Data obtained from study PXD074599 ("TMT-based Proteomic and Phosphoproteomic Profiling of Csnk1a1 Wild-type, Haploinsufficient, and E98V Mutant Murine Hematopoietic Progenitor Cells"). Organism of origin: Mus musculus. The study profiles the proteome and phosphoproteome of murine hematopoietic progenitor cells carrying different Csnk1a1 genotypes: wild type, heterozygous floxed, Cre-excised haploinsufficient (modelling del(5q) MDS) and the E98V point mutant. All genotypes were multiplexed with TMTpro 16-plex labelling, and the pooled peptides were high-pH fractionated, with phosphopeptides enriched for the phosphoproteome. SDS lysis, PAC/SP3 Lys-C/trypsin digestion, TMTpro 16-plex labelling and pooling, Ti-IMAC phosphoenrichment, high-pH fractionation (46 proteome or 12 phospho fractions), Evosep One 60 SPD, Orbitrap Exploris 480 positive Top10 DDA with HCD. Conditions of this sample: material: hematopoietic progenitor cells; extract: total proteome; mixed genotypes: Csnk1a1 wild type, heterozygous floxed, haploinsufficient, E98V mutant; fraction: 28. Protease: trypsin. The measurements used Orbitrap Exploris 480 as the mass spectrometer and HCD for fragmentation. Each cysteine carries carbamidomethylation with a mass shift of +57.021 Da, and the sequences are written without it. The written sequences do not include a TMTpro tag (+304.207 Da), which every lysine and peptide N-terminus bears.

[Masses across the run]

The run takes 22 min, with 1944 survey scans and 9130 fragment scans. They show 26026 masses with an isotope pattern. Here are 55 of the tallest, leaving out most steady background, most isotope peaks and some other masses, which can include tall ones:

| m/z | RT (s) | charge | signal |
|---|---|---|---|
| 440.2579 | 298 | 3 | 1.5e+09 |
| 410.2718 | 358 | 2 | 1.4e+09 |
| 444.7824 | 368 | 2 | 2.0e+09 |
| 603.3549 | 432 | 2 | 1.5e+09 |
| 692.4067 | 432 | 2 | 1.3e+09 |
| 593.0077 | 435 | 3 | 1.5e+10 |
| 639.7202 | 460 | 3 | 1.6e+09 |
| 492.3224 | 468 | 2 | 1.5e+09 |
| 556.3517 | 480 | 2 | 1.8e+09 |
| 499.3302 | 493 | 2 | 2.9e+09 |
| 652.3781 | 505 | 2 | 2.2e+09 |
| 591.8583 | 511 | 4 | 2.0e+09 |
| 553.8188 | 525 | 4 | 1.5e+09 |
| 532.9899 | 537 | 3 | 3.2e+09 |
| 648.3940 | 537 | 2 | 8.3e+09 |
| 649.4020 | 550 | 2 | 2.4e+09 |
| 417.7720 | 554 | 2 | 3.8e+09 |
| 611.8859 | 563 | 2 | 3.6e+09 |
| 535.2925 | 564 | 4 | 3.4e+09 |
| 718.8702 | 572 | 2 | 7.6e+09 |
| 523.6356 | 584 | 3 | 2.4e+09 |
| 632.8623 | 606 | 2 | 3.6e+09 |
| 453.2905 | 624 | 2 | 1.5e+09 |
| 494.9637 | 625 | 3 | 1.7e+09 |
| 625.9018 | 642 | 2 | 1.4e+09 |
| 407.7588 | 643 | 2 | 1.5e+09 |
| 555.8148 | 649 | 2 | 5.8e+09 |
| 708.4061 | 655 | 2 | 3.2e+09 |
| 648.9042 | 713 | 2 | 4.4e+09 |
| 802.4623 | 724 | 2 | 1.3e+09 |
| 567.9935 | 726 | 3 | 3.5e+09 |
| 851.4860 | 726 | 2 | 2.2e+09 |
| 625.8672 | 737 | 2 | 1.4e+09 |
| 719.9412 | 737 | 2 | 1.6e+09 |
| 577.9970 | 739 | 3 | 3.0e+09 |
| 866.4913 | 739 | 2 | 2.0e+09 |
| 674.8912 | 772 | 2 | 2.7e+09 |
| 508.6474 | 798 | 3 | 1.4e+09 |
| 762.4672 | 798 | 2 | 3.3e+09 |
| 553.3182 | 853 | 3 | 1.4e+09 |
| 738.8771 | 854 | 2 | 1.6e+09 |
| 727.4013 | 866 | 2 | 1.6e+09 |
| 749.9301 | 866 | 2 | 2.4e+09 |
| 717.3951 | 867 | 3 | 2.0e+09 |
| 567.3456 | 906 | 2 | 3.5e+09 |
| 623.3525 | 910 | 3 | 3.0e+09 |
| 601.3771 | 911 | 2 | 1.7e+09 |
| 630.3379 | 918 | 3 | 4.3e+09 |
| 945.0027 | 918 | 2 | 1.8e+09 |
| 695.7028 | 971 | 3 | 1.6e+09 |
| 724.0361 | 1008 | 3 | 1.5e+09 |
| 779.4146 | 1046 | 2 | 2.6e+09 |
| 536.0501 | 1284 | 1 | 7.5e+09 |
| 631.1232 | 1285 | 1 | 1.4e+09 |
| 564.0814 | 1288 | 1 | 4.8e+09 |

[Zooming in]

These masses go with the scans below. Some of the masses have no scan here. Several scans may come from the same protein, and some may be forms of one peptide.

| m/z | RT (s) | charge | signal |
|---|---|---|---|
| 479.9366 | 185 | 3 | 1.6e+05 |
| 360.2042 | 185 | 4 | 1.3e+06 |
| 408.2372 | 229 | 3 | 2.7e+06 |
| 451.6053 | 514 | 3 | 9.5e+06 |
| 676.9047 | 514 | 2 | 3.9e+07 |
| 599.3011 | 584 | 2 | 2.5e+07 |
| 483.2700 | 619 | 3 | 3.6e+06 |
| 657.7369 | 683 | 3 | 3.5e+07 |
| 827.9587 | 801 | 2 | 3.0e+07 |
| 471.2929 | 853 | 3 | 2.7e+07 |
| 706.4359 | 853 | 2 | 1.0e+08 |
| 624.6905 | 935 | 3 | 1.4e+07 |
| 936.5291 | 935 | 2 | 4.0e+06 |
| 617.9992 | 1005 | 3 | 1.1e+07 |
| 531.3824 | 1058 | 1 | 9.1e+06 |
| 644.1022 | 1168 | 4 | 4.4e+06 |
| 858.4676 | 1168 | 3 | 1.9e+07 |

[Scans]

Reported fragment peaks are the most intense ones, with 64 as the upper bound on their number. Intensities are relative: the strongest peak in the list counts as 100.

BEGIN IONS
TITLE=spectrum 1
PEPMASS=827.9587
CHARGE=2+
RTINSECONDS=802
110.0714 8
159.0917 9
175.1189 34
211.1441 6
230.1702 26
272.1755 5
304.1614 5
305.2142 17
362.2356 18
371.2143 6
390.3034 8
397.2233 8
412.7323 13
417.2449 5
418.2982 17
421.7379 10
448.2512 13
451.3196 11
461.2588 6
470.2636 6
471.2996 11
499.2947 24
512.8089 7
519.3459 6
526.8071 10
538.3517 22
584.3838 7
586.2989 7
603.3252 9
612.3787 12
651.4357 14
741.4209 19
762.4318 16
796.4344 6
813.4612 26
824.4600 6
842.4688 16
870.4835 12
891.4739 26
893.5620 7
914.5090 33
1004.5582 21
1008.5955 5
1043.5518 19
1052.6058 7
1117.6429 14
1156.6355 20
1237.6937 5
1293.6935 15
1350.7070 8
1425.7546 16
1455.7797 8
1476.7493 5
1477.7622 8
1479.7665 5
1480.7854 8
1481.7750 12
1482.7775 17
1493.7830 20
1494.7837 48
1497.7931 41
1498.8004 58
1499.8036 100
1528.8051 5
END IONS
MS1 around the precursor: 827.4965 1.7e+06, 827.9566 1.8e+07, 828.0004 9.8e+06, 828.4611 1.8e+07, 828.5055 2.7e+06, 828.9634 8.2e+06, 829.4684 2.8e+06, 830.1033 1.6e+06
Interpretation: GHLETPIWIER
Chance of being right: 90%
Ions assigned: {"110.0714": "imm H", "159.0917": "imm W", "175.1189": "y1", "304.1614": "y2", "305.2142": "tag ion", "362.2356": "b1", "397.2233": "PIW internal", "412.7323": "b5-H2O++", "417.2449": "y3", "421.7379": "b5++", "461.2588": "b6-H2O++", "470.2636": "b6++", "471.2996": "a2", "499.2947": "b2", "526.8071": "b7++", "584.3838": "a3", "586.2989": "y4-NH3", "603.3252": "y4", "612.3787": "b3", "741.4209": "b4", "796.4344": "y6-NH3", "813.4612": "y6", "824.4600": "b5-H2O", "842.4688": "b5", "914.5090": "y7", "1043.5518": "y8", "1052.6058": "b7", "1156.6355": "y9", "1293.6935": "y10"}

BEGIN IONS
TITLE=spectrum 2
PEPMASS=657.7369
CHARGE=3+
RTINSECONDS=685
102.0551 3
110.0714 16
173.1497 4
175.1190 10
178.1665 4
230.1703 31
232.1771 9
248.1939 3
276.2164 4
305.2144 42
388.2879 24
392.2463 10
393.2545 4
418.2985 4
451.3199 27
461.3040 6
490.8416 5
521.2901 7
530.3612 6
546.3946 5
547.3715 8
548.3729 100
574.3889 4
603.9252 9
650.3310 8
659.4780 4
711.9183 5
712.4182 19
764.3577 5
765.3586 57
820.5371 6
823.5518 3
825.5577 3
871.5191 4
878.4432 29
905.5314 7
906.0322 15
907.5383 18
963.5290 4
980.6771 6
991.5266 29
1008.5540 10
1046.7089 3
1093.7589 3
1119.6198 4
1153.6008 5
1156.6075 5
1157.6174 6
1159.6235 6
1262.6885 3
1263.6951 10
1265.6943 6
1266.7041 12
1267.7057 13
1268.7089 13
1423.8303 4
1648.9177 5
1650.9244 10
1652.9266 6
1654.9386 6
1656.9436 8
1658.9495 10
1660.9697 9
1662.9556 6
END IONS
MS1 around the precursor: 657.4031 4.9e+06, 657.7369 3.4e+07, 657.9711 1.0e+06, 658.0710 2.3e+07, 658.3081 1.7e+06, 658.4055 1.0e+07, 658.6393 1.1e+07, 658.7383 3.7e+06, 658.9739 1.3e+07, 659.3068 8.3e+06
Interpretation: SEEDILKPK
Chance of being right: 99%
Ions assigned: {"102.0551": "imm E", "305.2144": "tag ion", "392.2463": "b1", "451.3199": "y1", "490.8416": "y3++", "521.2901": "b2", "530.3612": "y2-H2O", "546.3946": "LK internal", "548.3729": "y2", "603.9252": "y5++", "650.3310": "b3", "659.4780": "ILK internal", "712.4182": "b7++", "765.3586": "b4", "878.4432": "b5", "963.5290": "a6", "980.6771": "y3", "991.5266": "b6", "1093.7589": "y4", "1423.8303": "b7"}

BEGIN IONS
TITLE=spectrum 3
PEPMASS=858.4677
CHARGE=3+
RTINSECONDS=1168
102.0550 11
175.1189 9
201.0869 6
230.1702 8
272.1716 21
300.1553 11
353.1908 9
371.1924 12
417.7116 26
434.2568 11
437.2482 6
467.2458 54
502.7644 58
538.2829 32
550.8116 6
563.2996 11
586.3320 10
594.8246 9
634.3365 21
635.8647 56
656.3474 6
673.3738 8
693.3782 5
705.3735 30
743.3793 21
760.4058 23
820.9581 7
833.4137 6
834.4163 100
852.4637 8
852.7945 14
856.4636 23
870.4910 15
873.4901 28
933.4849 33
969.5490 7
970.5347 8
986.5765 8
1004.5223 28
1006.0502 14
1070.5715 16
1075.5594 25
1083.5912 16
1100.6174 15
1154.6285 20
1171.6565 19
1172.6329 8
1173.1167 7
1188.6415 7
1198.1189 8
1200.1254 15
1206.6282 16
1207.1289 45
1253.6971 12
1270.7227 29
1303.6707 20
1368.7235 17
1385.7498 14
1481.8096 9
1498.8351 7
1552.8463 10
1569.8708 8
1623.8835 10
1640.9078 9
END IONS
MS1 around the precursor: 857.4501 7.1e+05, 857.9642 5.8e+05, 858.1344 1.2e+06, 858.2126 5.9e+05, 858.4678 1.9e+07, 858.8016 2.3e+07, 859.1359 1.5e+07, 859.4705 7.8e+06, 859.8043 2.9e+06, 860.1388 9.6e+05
Interpretation: EEAAEVAALDVANIISSTGRPR
Chance of being right: 99%
Ions assigned: {"102.0550": "imm E", "175.1189": "y1", "201.0869": "EA internal", "272.1716": "y2", "300.1553": "AEV internal", "371.1924": "AAEV internal", "434.2568": "b1", "437.2482": "y8++", "550.8116": "y10++", "563.2996": "b2", "634.3365": "b3", "635.8647": "y12++", "656.3474": "y6-NH3", "673.3738": "y6", "693.3782": "y13++", "705.3735": "b4", "743.3793": "y7-NH3", "760.4058": "y7", "820.9581": "y16++", "834.4163": "b5", "852.4637": "prec-H2O+++", "852.7945": "prec-NH3+++", "856.4636": "y8-NH3", "870.4910": "y17++", "873.4901": "y8", "933.4849": "b6", "969.5490": "y9-NH3", "970.5347": "y19++", "986.5765": "y9", "1004.5223": "b7", "1006.0502": "y20++", "1070.5715": "y21++", "1075.5594": "b8", "1083.5912": "y10-NH3", "1100.6174": "y10", "1154.6285": "y11-NH3", "1171.6565": "y11", "1188.6415": "b9", "1253.6971": "y12-NH3", "1270.7227": "y12", "1303.6707": "b10", "1368.7235": "y13-NH3", "1385.7498": "y13", "1481.8096": "y14-NH3", "1498.8351": "y14", "1552.8463": "y15-NH3", "1569.8708": "y15", "1623.8835": "y16-NH3", "1640.9078": "y16"}

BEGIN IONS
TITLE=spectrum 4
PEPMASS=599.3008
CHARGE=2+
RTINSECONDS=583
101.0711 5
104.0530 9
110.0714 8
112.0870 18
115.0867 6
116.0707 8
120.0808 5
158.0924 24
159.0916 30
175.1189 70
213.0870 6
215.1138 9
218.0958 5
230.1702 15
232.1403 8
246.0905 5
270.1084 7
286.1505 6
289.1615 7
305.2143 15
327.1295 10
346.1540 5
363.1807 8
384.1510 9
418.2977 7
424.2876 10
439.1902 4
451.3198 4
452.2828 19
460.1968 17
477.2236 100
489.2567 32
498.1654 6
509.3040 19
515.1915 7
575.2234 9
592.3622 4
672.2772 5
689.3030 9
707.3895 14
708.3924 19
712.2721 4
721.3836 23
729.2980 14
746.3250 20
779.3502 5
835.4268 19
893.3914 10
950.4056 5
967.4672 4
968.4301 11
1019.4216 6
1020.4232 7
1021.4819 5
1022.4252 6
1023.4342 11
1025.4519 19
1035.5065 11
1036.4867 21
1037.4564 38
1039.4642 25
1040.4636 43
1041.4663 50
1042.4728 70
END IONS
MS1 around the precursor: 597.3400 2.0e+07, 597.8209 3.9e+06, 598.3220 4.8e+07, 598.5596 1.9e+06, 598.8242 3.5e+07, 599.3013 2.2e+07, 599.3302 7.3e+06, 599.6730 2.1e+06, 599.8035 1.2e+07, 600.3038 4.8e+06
Interpretation: FGPDNMGR
Chance of being right: 99%
Ions assigned: {"104.0530": "imm M", "112.0870": "imm R-NH3", "120.0808": "imm F", "158.0924": "y1-NH3", "175.1189": "y1", "215.1138": "y2-NH3", "232.1403": "y2", "270.1084": "GPD internal", "305.2143": "tag ion", "327.1295": "PDN internal", "346.1540": "y3-NH3", "363.1807": "y3", "384.1510": "GPDN internal", "424.2876": "a1", "452.2828": "b1", "460.1968": "y4-NH3", "477.2236": "y4", "509.3040": "b2", "515.1915": "PDNMG internal", "575.2234": "y5-NH3", "672.2772": "y6-NH3", "689.3030": "y6", "721.3836": "b4", "729.2980": "y7-NH3", "746.3250": "y7", "835.4268": "b5"}

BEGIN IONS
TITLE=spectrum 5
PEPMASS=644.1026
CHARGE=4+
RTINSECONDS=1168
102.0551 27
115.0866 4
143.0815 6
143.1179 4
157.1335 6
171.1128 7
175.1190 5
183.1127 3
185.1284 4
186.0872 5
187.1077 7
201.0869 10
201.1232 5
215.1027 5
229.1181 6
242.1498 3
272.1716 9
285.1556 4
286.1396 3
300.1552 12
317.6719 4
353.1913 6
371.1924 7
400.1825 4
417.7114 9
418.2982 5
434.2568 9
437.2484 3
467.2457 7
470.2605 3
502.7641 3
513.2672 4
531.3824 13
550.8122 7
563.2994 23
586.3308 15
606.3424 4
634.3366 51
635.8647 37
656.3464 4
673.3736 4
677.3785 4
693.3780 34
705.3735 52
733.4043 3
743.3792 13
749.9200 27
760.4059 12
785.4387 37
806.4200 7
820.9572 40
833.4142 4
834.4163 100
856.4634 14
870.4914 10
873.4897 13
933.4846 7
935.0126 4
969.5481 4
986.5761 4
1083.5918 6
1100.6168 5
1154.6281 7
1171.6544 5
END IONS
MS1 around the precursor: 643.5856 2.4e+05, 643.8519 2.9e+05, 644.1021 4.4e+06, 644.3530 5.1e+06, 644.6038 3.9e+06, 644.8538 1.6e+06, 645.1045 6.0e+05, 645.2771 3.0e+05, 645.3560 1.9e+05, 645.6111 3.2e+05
The same neutral mass as scan 3, in a different charge state and at about the same time. Recurring here: that scan's y9, y10, y10++, y11, y12++, y13++, y16++ and y17++.
Interpretation: EEAAEVAALDVANIISSTGRPR
Chance of being right: 99%
Ions assigned: {"102.0551": "imm E", "115.0866": "AA-CO internal", "143.0815": "AA internal", "143.1179": "VA-CO internal", "157.1335": "AL-CO internal", "171.1128": "VA internal", "175.1190": "y1", "183.1127": "IS-H2O internal", "185.1284": "AL internal", "186.0872": "AN internal", "187.1077": "DV-CO internal", "201.0869": "EA internal", "201.1232": "IS internal", "215.1027": "DV internal", "229.1181": "EV internal", "242.1498": "VAA internal", "272.1716": "y2", "285.1556": "VAN internal", "286.1396": "DVA internal", "300.1552": "AEV internal", "371.1924": "AAEV internal", "400.1825": "DVAN internal", "434.2568": "b1", "437.2484": "y8++", "550.8122": "y10++", "563.2994": "b2", "606.3424": "a3", "634.3366": "b3", "635.8647": "y12++", "656.3464": "y6-NH3", "673.3736": "y6", "677.3785": "a4", "693.3780": "y13++", "705.3735": "b4", "743.3792": "y7-NH3", "749.9200": "y14++", "760.4059": "y7", "785.4387": "y15++", "806.4200": "a5", "820.9572": "y16++", "834.4163": "b5", "856.4634": "y8-NH3", "870.4914": "y17++", "873.4897": "y8", "933.4846": "b6", "935.0126": "y18++", "969.5481": "y9-NH3", "986.5761": "y9", "1083.5918": "y10-NH3", "1100.6168": "y10", "1154.6281": "y11-NH3", "1171.6544": "y11"}

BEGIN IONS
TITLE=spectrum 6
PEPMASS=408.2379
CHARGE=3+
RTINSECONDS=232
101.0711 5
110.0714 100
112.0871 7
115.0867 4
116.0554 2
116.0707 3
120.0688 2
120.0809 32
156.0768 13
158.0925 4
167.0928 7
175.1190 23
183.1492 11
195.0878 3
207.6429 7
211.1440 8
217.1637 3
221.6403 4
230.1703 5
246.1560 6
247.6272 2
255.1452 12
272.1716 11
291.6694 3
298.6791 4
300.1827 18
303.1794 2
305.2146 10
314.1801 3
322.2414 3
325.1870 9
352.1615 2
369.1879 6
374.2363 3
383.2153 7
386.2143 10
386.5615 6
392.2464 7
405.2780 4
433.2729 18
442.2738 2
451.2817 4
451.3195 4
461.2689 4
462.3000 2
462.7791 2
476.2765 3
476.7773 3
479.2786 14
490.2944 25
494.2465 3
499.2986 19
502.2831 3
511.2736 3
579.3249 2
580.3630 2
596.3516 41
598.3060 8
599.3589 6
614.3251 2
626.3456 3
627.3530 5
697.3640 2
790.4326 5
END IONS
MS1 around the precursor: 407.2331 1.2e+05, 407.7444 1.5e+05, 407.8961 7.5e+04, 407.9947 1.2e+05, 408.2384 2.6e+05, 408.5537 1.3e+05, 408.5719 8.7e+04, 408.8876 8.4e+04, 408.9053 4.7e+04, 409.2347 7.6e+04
Interpretation: QGHPLNPR
Chance of being right: 99%
Ions assigned: {"101.0711": "imm Q", "110.0714": "imm H", "112.0871": "imm R-NH3", "158.0925": "y1-NH3", "167.0928": "GH-CO internal", "175.1190": "y1", "183.1492": "PL-CO internal", "195.0878": "GH internal", "211.1440": "PL internal", "255.1452": "y2-NH3", "272.1716": "y2", "298.6791": "y5++", "305.2146": "tag ion", "314.1801": "b3++", "325.1870": "PLN internal", "369.1879": "y3-NH3", "386.2143": "y3", "405.2780": "a1", "433.2729": "b1", "462.3000": "a2", "490.2944": "b2", "499.2986": "y4", "579.3249": "y5-NH3", "596.3516": "y5", "599.3589": "a3", "627.3530": "b3", "790.4326": "y7"}

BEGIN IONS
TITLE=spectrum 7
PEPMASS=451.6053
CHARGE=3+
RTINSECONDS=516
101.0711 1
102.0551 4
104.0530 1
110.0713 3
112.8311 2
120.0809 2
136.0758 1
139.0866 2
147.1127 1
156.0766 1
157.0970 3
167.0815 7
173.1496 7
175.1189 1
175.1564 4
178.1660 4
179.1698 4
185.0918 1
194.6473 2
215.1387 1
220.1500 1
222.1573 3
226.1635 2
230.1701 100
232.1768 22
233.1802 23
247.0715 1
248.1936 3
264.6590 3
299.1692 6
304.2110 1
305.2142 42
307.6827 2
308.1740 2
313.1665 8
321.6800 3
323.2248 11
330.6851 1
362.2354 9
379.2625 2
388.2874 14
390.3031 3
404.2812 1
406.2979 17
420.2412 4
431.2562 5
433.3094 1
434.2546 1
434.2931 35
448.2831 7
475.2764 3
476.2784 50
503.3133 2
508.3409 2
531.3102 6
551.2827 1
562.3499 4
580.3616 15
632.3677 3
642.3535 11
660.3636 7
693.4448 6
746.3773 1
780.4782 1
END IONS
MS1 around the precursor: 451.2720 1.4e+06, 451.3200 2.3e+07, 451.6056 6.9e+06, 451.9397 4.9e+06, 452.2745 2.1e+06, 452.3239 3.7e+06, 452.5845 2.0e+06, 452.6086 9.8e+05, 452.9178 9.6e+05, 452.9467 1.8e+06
Interpretation: GNPSLEK
Chance of being right: 99%
Ions assigned: {"102.0551": "imm E", "226.1635": "y1++", "305.2142": "tag ion", "362.2354": "b1", "433.3094": "y1-H2O", "434.2931": "y1-NH3", "448.2831": "a2", "476.2784": "b2", "562.3499": "y2-H2O", "580.3616": "y2", "632.3677": "a4", "642.3535": "b4-H2O", "660.3636": "b4", "693.4448": "y3", "780.4782": "y4"}

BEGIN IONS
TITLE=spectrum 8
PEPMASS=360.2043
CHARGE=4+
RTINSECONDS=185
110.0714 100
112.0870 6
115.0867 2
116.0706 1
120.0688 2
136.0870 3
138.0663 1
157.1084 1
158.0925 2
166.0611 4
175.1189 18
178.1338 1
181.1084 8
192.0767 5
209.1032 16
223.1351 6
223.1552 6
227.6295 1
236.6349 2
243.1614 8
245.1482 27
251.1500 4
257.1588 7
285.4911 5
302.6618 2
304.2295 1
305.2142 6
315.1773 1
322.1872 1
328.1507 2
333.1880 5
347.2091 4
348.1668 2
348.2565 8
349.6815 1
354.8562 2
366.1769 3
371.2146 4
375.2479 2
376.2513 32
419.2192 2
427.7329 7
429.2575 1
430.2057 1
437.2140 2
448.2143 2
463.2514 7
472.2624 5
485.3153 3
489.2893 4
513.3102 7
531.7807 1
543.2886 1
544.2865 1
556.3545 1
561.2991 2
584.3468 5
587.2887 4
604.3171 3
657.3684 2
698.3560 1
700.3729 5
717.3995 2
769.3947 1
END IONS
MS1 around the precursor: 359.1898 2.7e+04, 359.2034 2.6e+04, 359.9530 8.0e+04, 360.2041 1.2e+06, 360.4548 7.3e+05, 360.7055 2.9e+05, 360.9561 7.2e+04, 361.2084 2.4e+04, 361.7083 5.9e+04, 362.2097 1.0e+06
Interpretation: AHAHLDTGRR
Chance of being right: 99%
Ions assigned: {"110.0714": "imm H", "112.0870": "imm R-NH3", "157.1084": "y1-H2O", "158.0925": "y1-NH3", "175.1189": "y1", "181.1084": "HA-CO internal", "209.1032": "HA internal", "223.1552": "HL-CO internal", "236.6349": "y4-NH3++", "245.1482": "y4++", "251.1500": "HL internal", "257.1588": "b2++", "285.4911": "y7+++", "302.6618": "y5++", "305.2142": "tag ion", "315.1773": "TGR internal", "322.1872": "AHL internal", "348.2565": "a1", "354.8562": "y9+++", "366.1769": "HLD internal", "371.2146": "y3-NH3", "376.2513": "b1", "419.2192": "y7-NH3++", "427.7329": "y7++", "430.2057": "DTGR internal", "437.2140": "AHLD internal", "463.2514": "y8++", "472.2624": "y4-NH3", "485.3153": "a2", "489.2893": "y4", "513.3102": "b2", "531.7807": "y9++", "556.3545": "a3", "584.3468": "b3", "587.2887": "y5-NH3", "604.3171": "y5", "700.3729": "y6-NH3", "717.3995": "y6"}

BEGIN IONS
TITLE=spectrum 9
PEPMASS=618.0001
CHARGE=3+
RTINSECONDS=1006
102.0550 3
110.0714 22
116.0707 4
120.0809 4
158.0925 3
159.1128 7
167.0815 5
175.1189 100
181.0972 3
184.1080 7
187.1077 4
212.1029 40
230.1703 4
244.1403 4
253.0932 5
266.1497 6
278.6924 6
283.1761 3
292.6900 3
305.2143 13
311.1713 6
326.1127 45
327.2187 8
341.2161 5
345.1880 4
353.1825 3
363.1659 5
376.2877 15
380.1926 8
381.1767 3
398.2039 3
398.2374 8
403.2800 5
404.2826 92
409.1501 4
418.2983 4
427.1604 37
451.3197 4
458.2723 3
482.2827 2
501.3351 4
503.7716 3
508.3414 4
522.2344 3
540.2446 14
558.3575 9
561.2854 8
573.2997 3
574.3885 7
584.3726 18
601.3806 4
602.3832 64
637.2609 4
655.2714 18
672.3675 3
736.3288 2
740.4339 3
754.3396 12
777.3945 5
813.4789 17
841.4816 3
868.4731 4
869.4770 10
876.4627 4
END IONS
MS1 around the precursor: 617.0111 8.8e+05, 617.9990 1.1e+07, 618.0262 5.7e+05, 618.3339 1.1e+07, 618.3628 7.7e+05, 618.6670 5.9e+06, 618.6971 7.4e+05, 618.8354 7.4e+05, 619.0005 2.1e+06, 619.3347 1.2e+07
Interpretation: unidentified

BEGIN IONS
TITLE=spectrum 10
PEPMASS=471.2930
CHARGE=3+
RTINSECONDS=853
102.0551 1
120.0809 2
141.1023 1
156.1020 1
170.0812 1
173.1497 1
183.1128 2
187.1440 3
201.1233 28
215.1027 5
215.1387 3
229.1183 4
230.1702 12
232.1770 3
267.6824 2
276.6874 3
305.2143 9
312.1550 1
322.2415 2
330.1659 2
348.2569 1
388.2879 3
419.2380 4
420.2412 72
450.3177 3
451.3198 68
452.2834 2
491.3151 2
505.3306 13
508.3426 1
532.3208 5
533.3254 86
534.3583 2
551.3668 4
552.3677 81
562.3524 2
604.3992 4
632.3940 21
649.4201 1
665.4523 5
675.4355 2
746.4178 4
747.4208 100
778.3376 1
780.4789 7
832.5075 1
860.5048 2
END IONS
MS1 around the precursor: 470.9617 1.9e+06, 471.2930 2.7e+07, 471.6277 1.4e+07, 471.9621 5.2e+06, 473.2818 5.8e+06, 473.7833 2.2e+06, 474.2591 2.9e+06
Interpretation: DLVDITK
Chance of being right: 99%
Ions assigned: {"187.1440": "IT-CO internal", "201.1233": "DI-CO internal", "215.1027": "VD internal", "215.1387": "IT internal", "229.1183": "DI internal", "267.6824": "y2-H2O++", "276.6874": "y2++", "305.2143": "tag ion", "312.1550": "DIT-H2O internal", "330.1659": "DIT internal", "420.2412": "b1", "451.3198": "y1", "505.3306": "a2", "533.3254": "b2", "534.3583": "y2-H2O", "552.3677": "y2", "604.3992": "a3", "632.3940": "b3", "665.4523": "y3", "747.4208": "b4", "780.4789": "y4", "832.5075": "a5", "860.5048": "b5"}

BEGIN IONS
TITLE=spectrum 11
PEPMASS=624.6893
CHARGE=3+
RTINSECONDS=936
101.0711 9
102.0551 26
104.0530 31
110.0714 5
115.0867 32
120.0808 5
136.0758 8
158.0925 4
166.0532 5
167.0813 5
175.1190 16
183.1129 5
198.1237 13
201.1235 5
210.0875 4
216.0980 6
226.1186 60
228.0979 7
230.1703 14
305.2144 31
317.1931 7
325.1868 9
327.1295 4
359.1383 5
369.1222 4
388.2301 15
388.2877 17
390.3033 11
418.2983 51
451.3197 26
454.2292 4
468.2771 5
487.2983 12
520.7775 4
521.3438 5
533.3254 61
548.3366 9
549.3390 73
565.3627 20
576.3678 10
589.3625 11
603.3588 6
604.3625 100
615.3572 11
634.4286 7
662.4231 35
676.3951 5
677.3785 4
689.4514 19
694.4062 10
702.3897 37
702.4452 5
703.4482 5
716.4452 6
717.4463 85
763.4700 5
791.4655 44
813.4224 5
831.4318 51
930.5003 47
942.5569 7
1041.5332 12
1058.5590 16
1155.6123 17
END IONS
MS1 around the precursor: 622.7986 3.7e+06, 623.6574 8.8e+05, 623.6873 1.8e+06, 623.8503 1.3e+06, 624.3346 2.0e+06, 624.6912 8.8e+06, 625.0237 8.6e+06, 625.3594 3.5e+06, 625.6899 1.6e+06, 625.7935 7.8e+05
Interpretation: LDALPQVESQVAAAR
Chance of being right: 99%
Ions assigned: {"101.0711": "imm Q", "102.0551": "imm E", "158.0925": "y1-NH3", "175.1190": "y1", "198.1237": "PQ-CO internal", "216.0980": "SQ internal", "226.1186": "PQ internal", "305.2144": "tag ion", "317.1931": "y3", "325.1868": "PQV internal", "388.2301": "y4", "390.3033": "a1", "418.2983": "b1", "454.2292": "PQVE internal", "487.2983": "y5", "520.7775": "y10-H2O++", "533.3254": "b2", "576.3678": "a3", "604.3625": "b3", "615.3572": "y6", "689.4514": "a4", "702.3897": "y7", "717.4463": "b4", "813.4224": "y8-H2O", "831.4318": "y8", "930.5003": "y9", "942.5569": "b6", "1041.5332": "y10-NH3", "1058.5590": "y10", "1155.6123": "y11"}

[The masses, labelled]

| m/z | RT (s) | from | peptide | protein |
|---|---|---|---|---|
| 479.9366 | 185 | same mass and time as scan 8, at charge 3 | AHAHLDTGRR | Ganab |
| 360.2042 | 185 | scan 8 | AHAHLDTGRR | Ganab |
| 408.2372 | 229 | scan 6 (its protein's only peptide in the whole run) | QGHPLNPR | Tonsl (rests on one peptide) |
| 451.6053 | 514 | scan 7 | GNPSLEK | Hirip3 |
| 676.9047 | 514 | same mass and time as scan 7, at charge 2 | GNPSLEK | Hirip3 |
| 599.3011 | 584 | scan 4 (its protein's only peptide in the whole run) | FGPDNMGR | Akap8 (rests on one peptide) |
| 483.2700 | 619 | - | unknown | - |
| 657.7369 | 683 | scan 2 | SEEDILKPK | Nol8 |
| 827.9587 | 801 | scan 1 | GHLETPIWIER | Ganab |
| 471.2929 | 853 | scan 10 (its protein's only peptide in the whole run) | DLVDITK | Gtf2f2 (rests on one peptide) |
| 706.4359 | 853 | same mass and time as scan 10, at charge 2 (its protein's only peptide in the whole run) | DLVDITK | Gtf2f2 (rests on one peptide) |
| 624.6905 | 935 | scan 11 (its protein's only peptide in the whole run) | LDALPQVESQVAAAR | Kdm5a (rests on one peptide) |
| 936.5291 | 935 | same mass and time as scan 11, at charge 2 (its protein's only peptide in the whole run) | LDALPQVESQVAAAR | Kdm5a (rests on one peptide) |
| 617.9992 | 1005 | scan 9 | unknown | - |
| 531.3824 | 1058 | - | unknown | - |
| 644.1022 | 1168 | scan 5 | EEAAEVAALDVANIISSTGRPR | Hirip3 |
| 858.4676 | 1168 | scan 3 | EEAAEVAALDVANIISSTGRPR | Hirip3 |

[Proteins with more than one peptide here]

- Scans 1 and 8: 2 peptides of Neutral alpha-glucosidase AB (Ganab, Q8BHN3). These scans cover residues 675-684 and 881-891 of its 944 residues.
- Scans 3, 5 and 7: 2 peptides of HIRA-interacting protein 3 (Hirip3, Q8BLH7). These scans cover residues 515-521 and 530-551 of its 601 residues.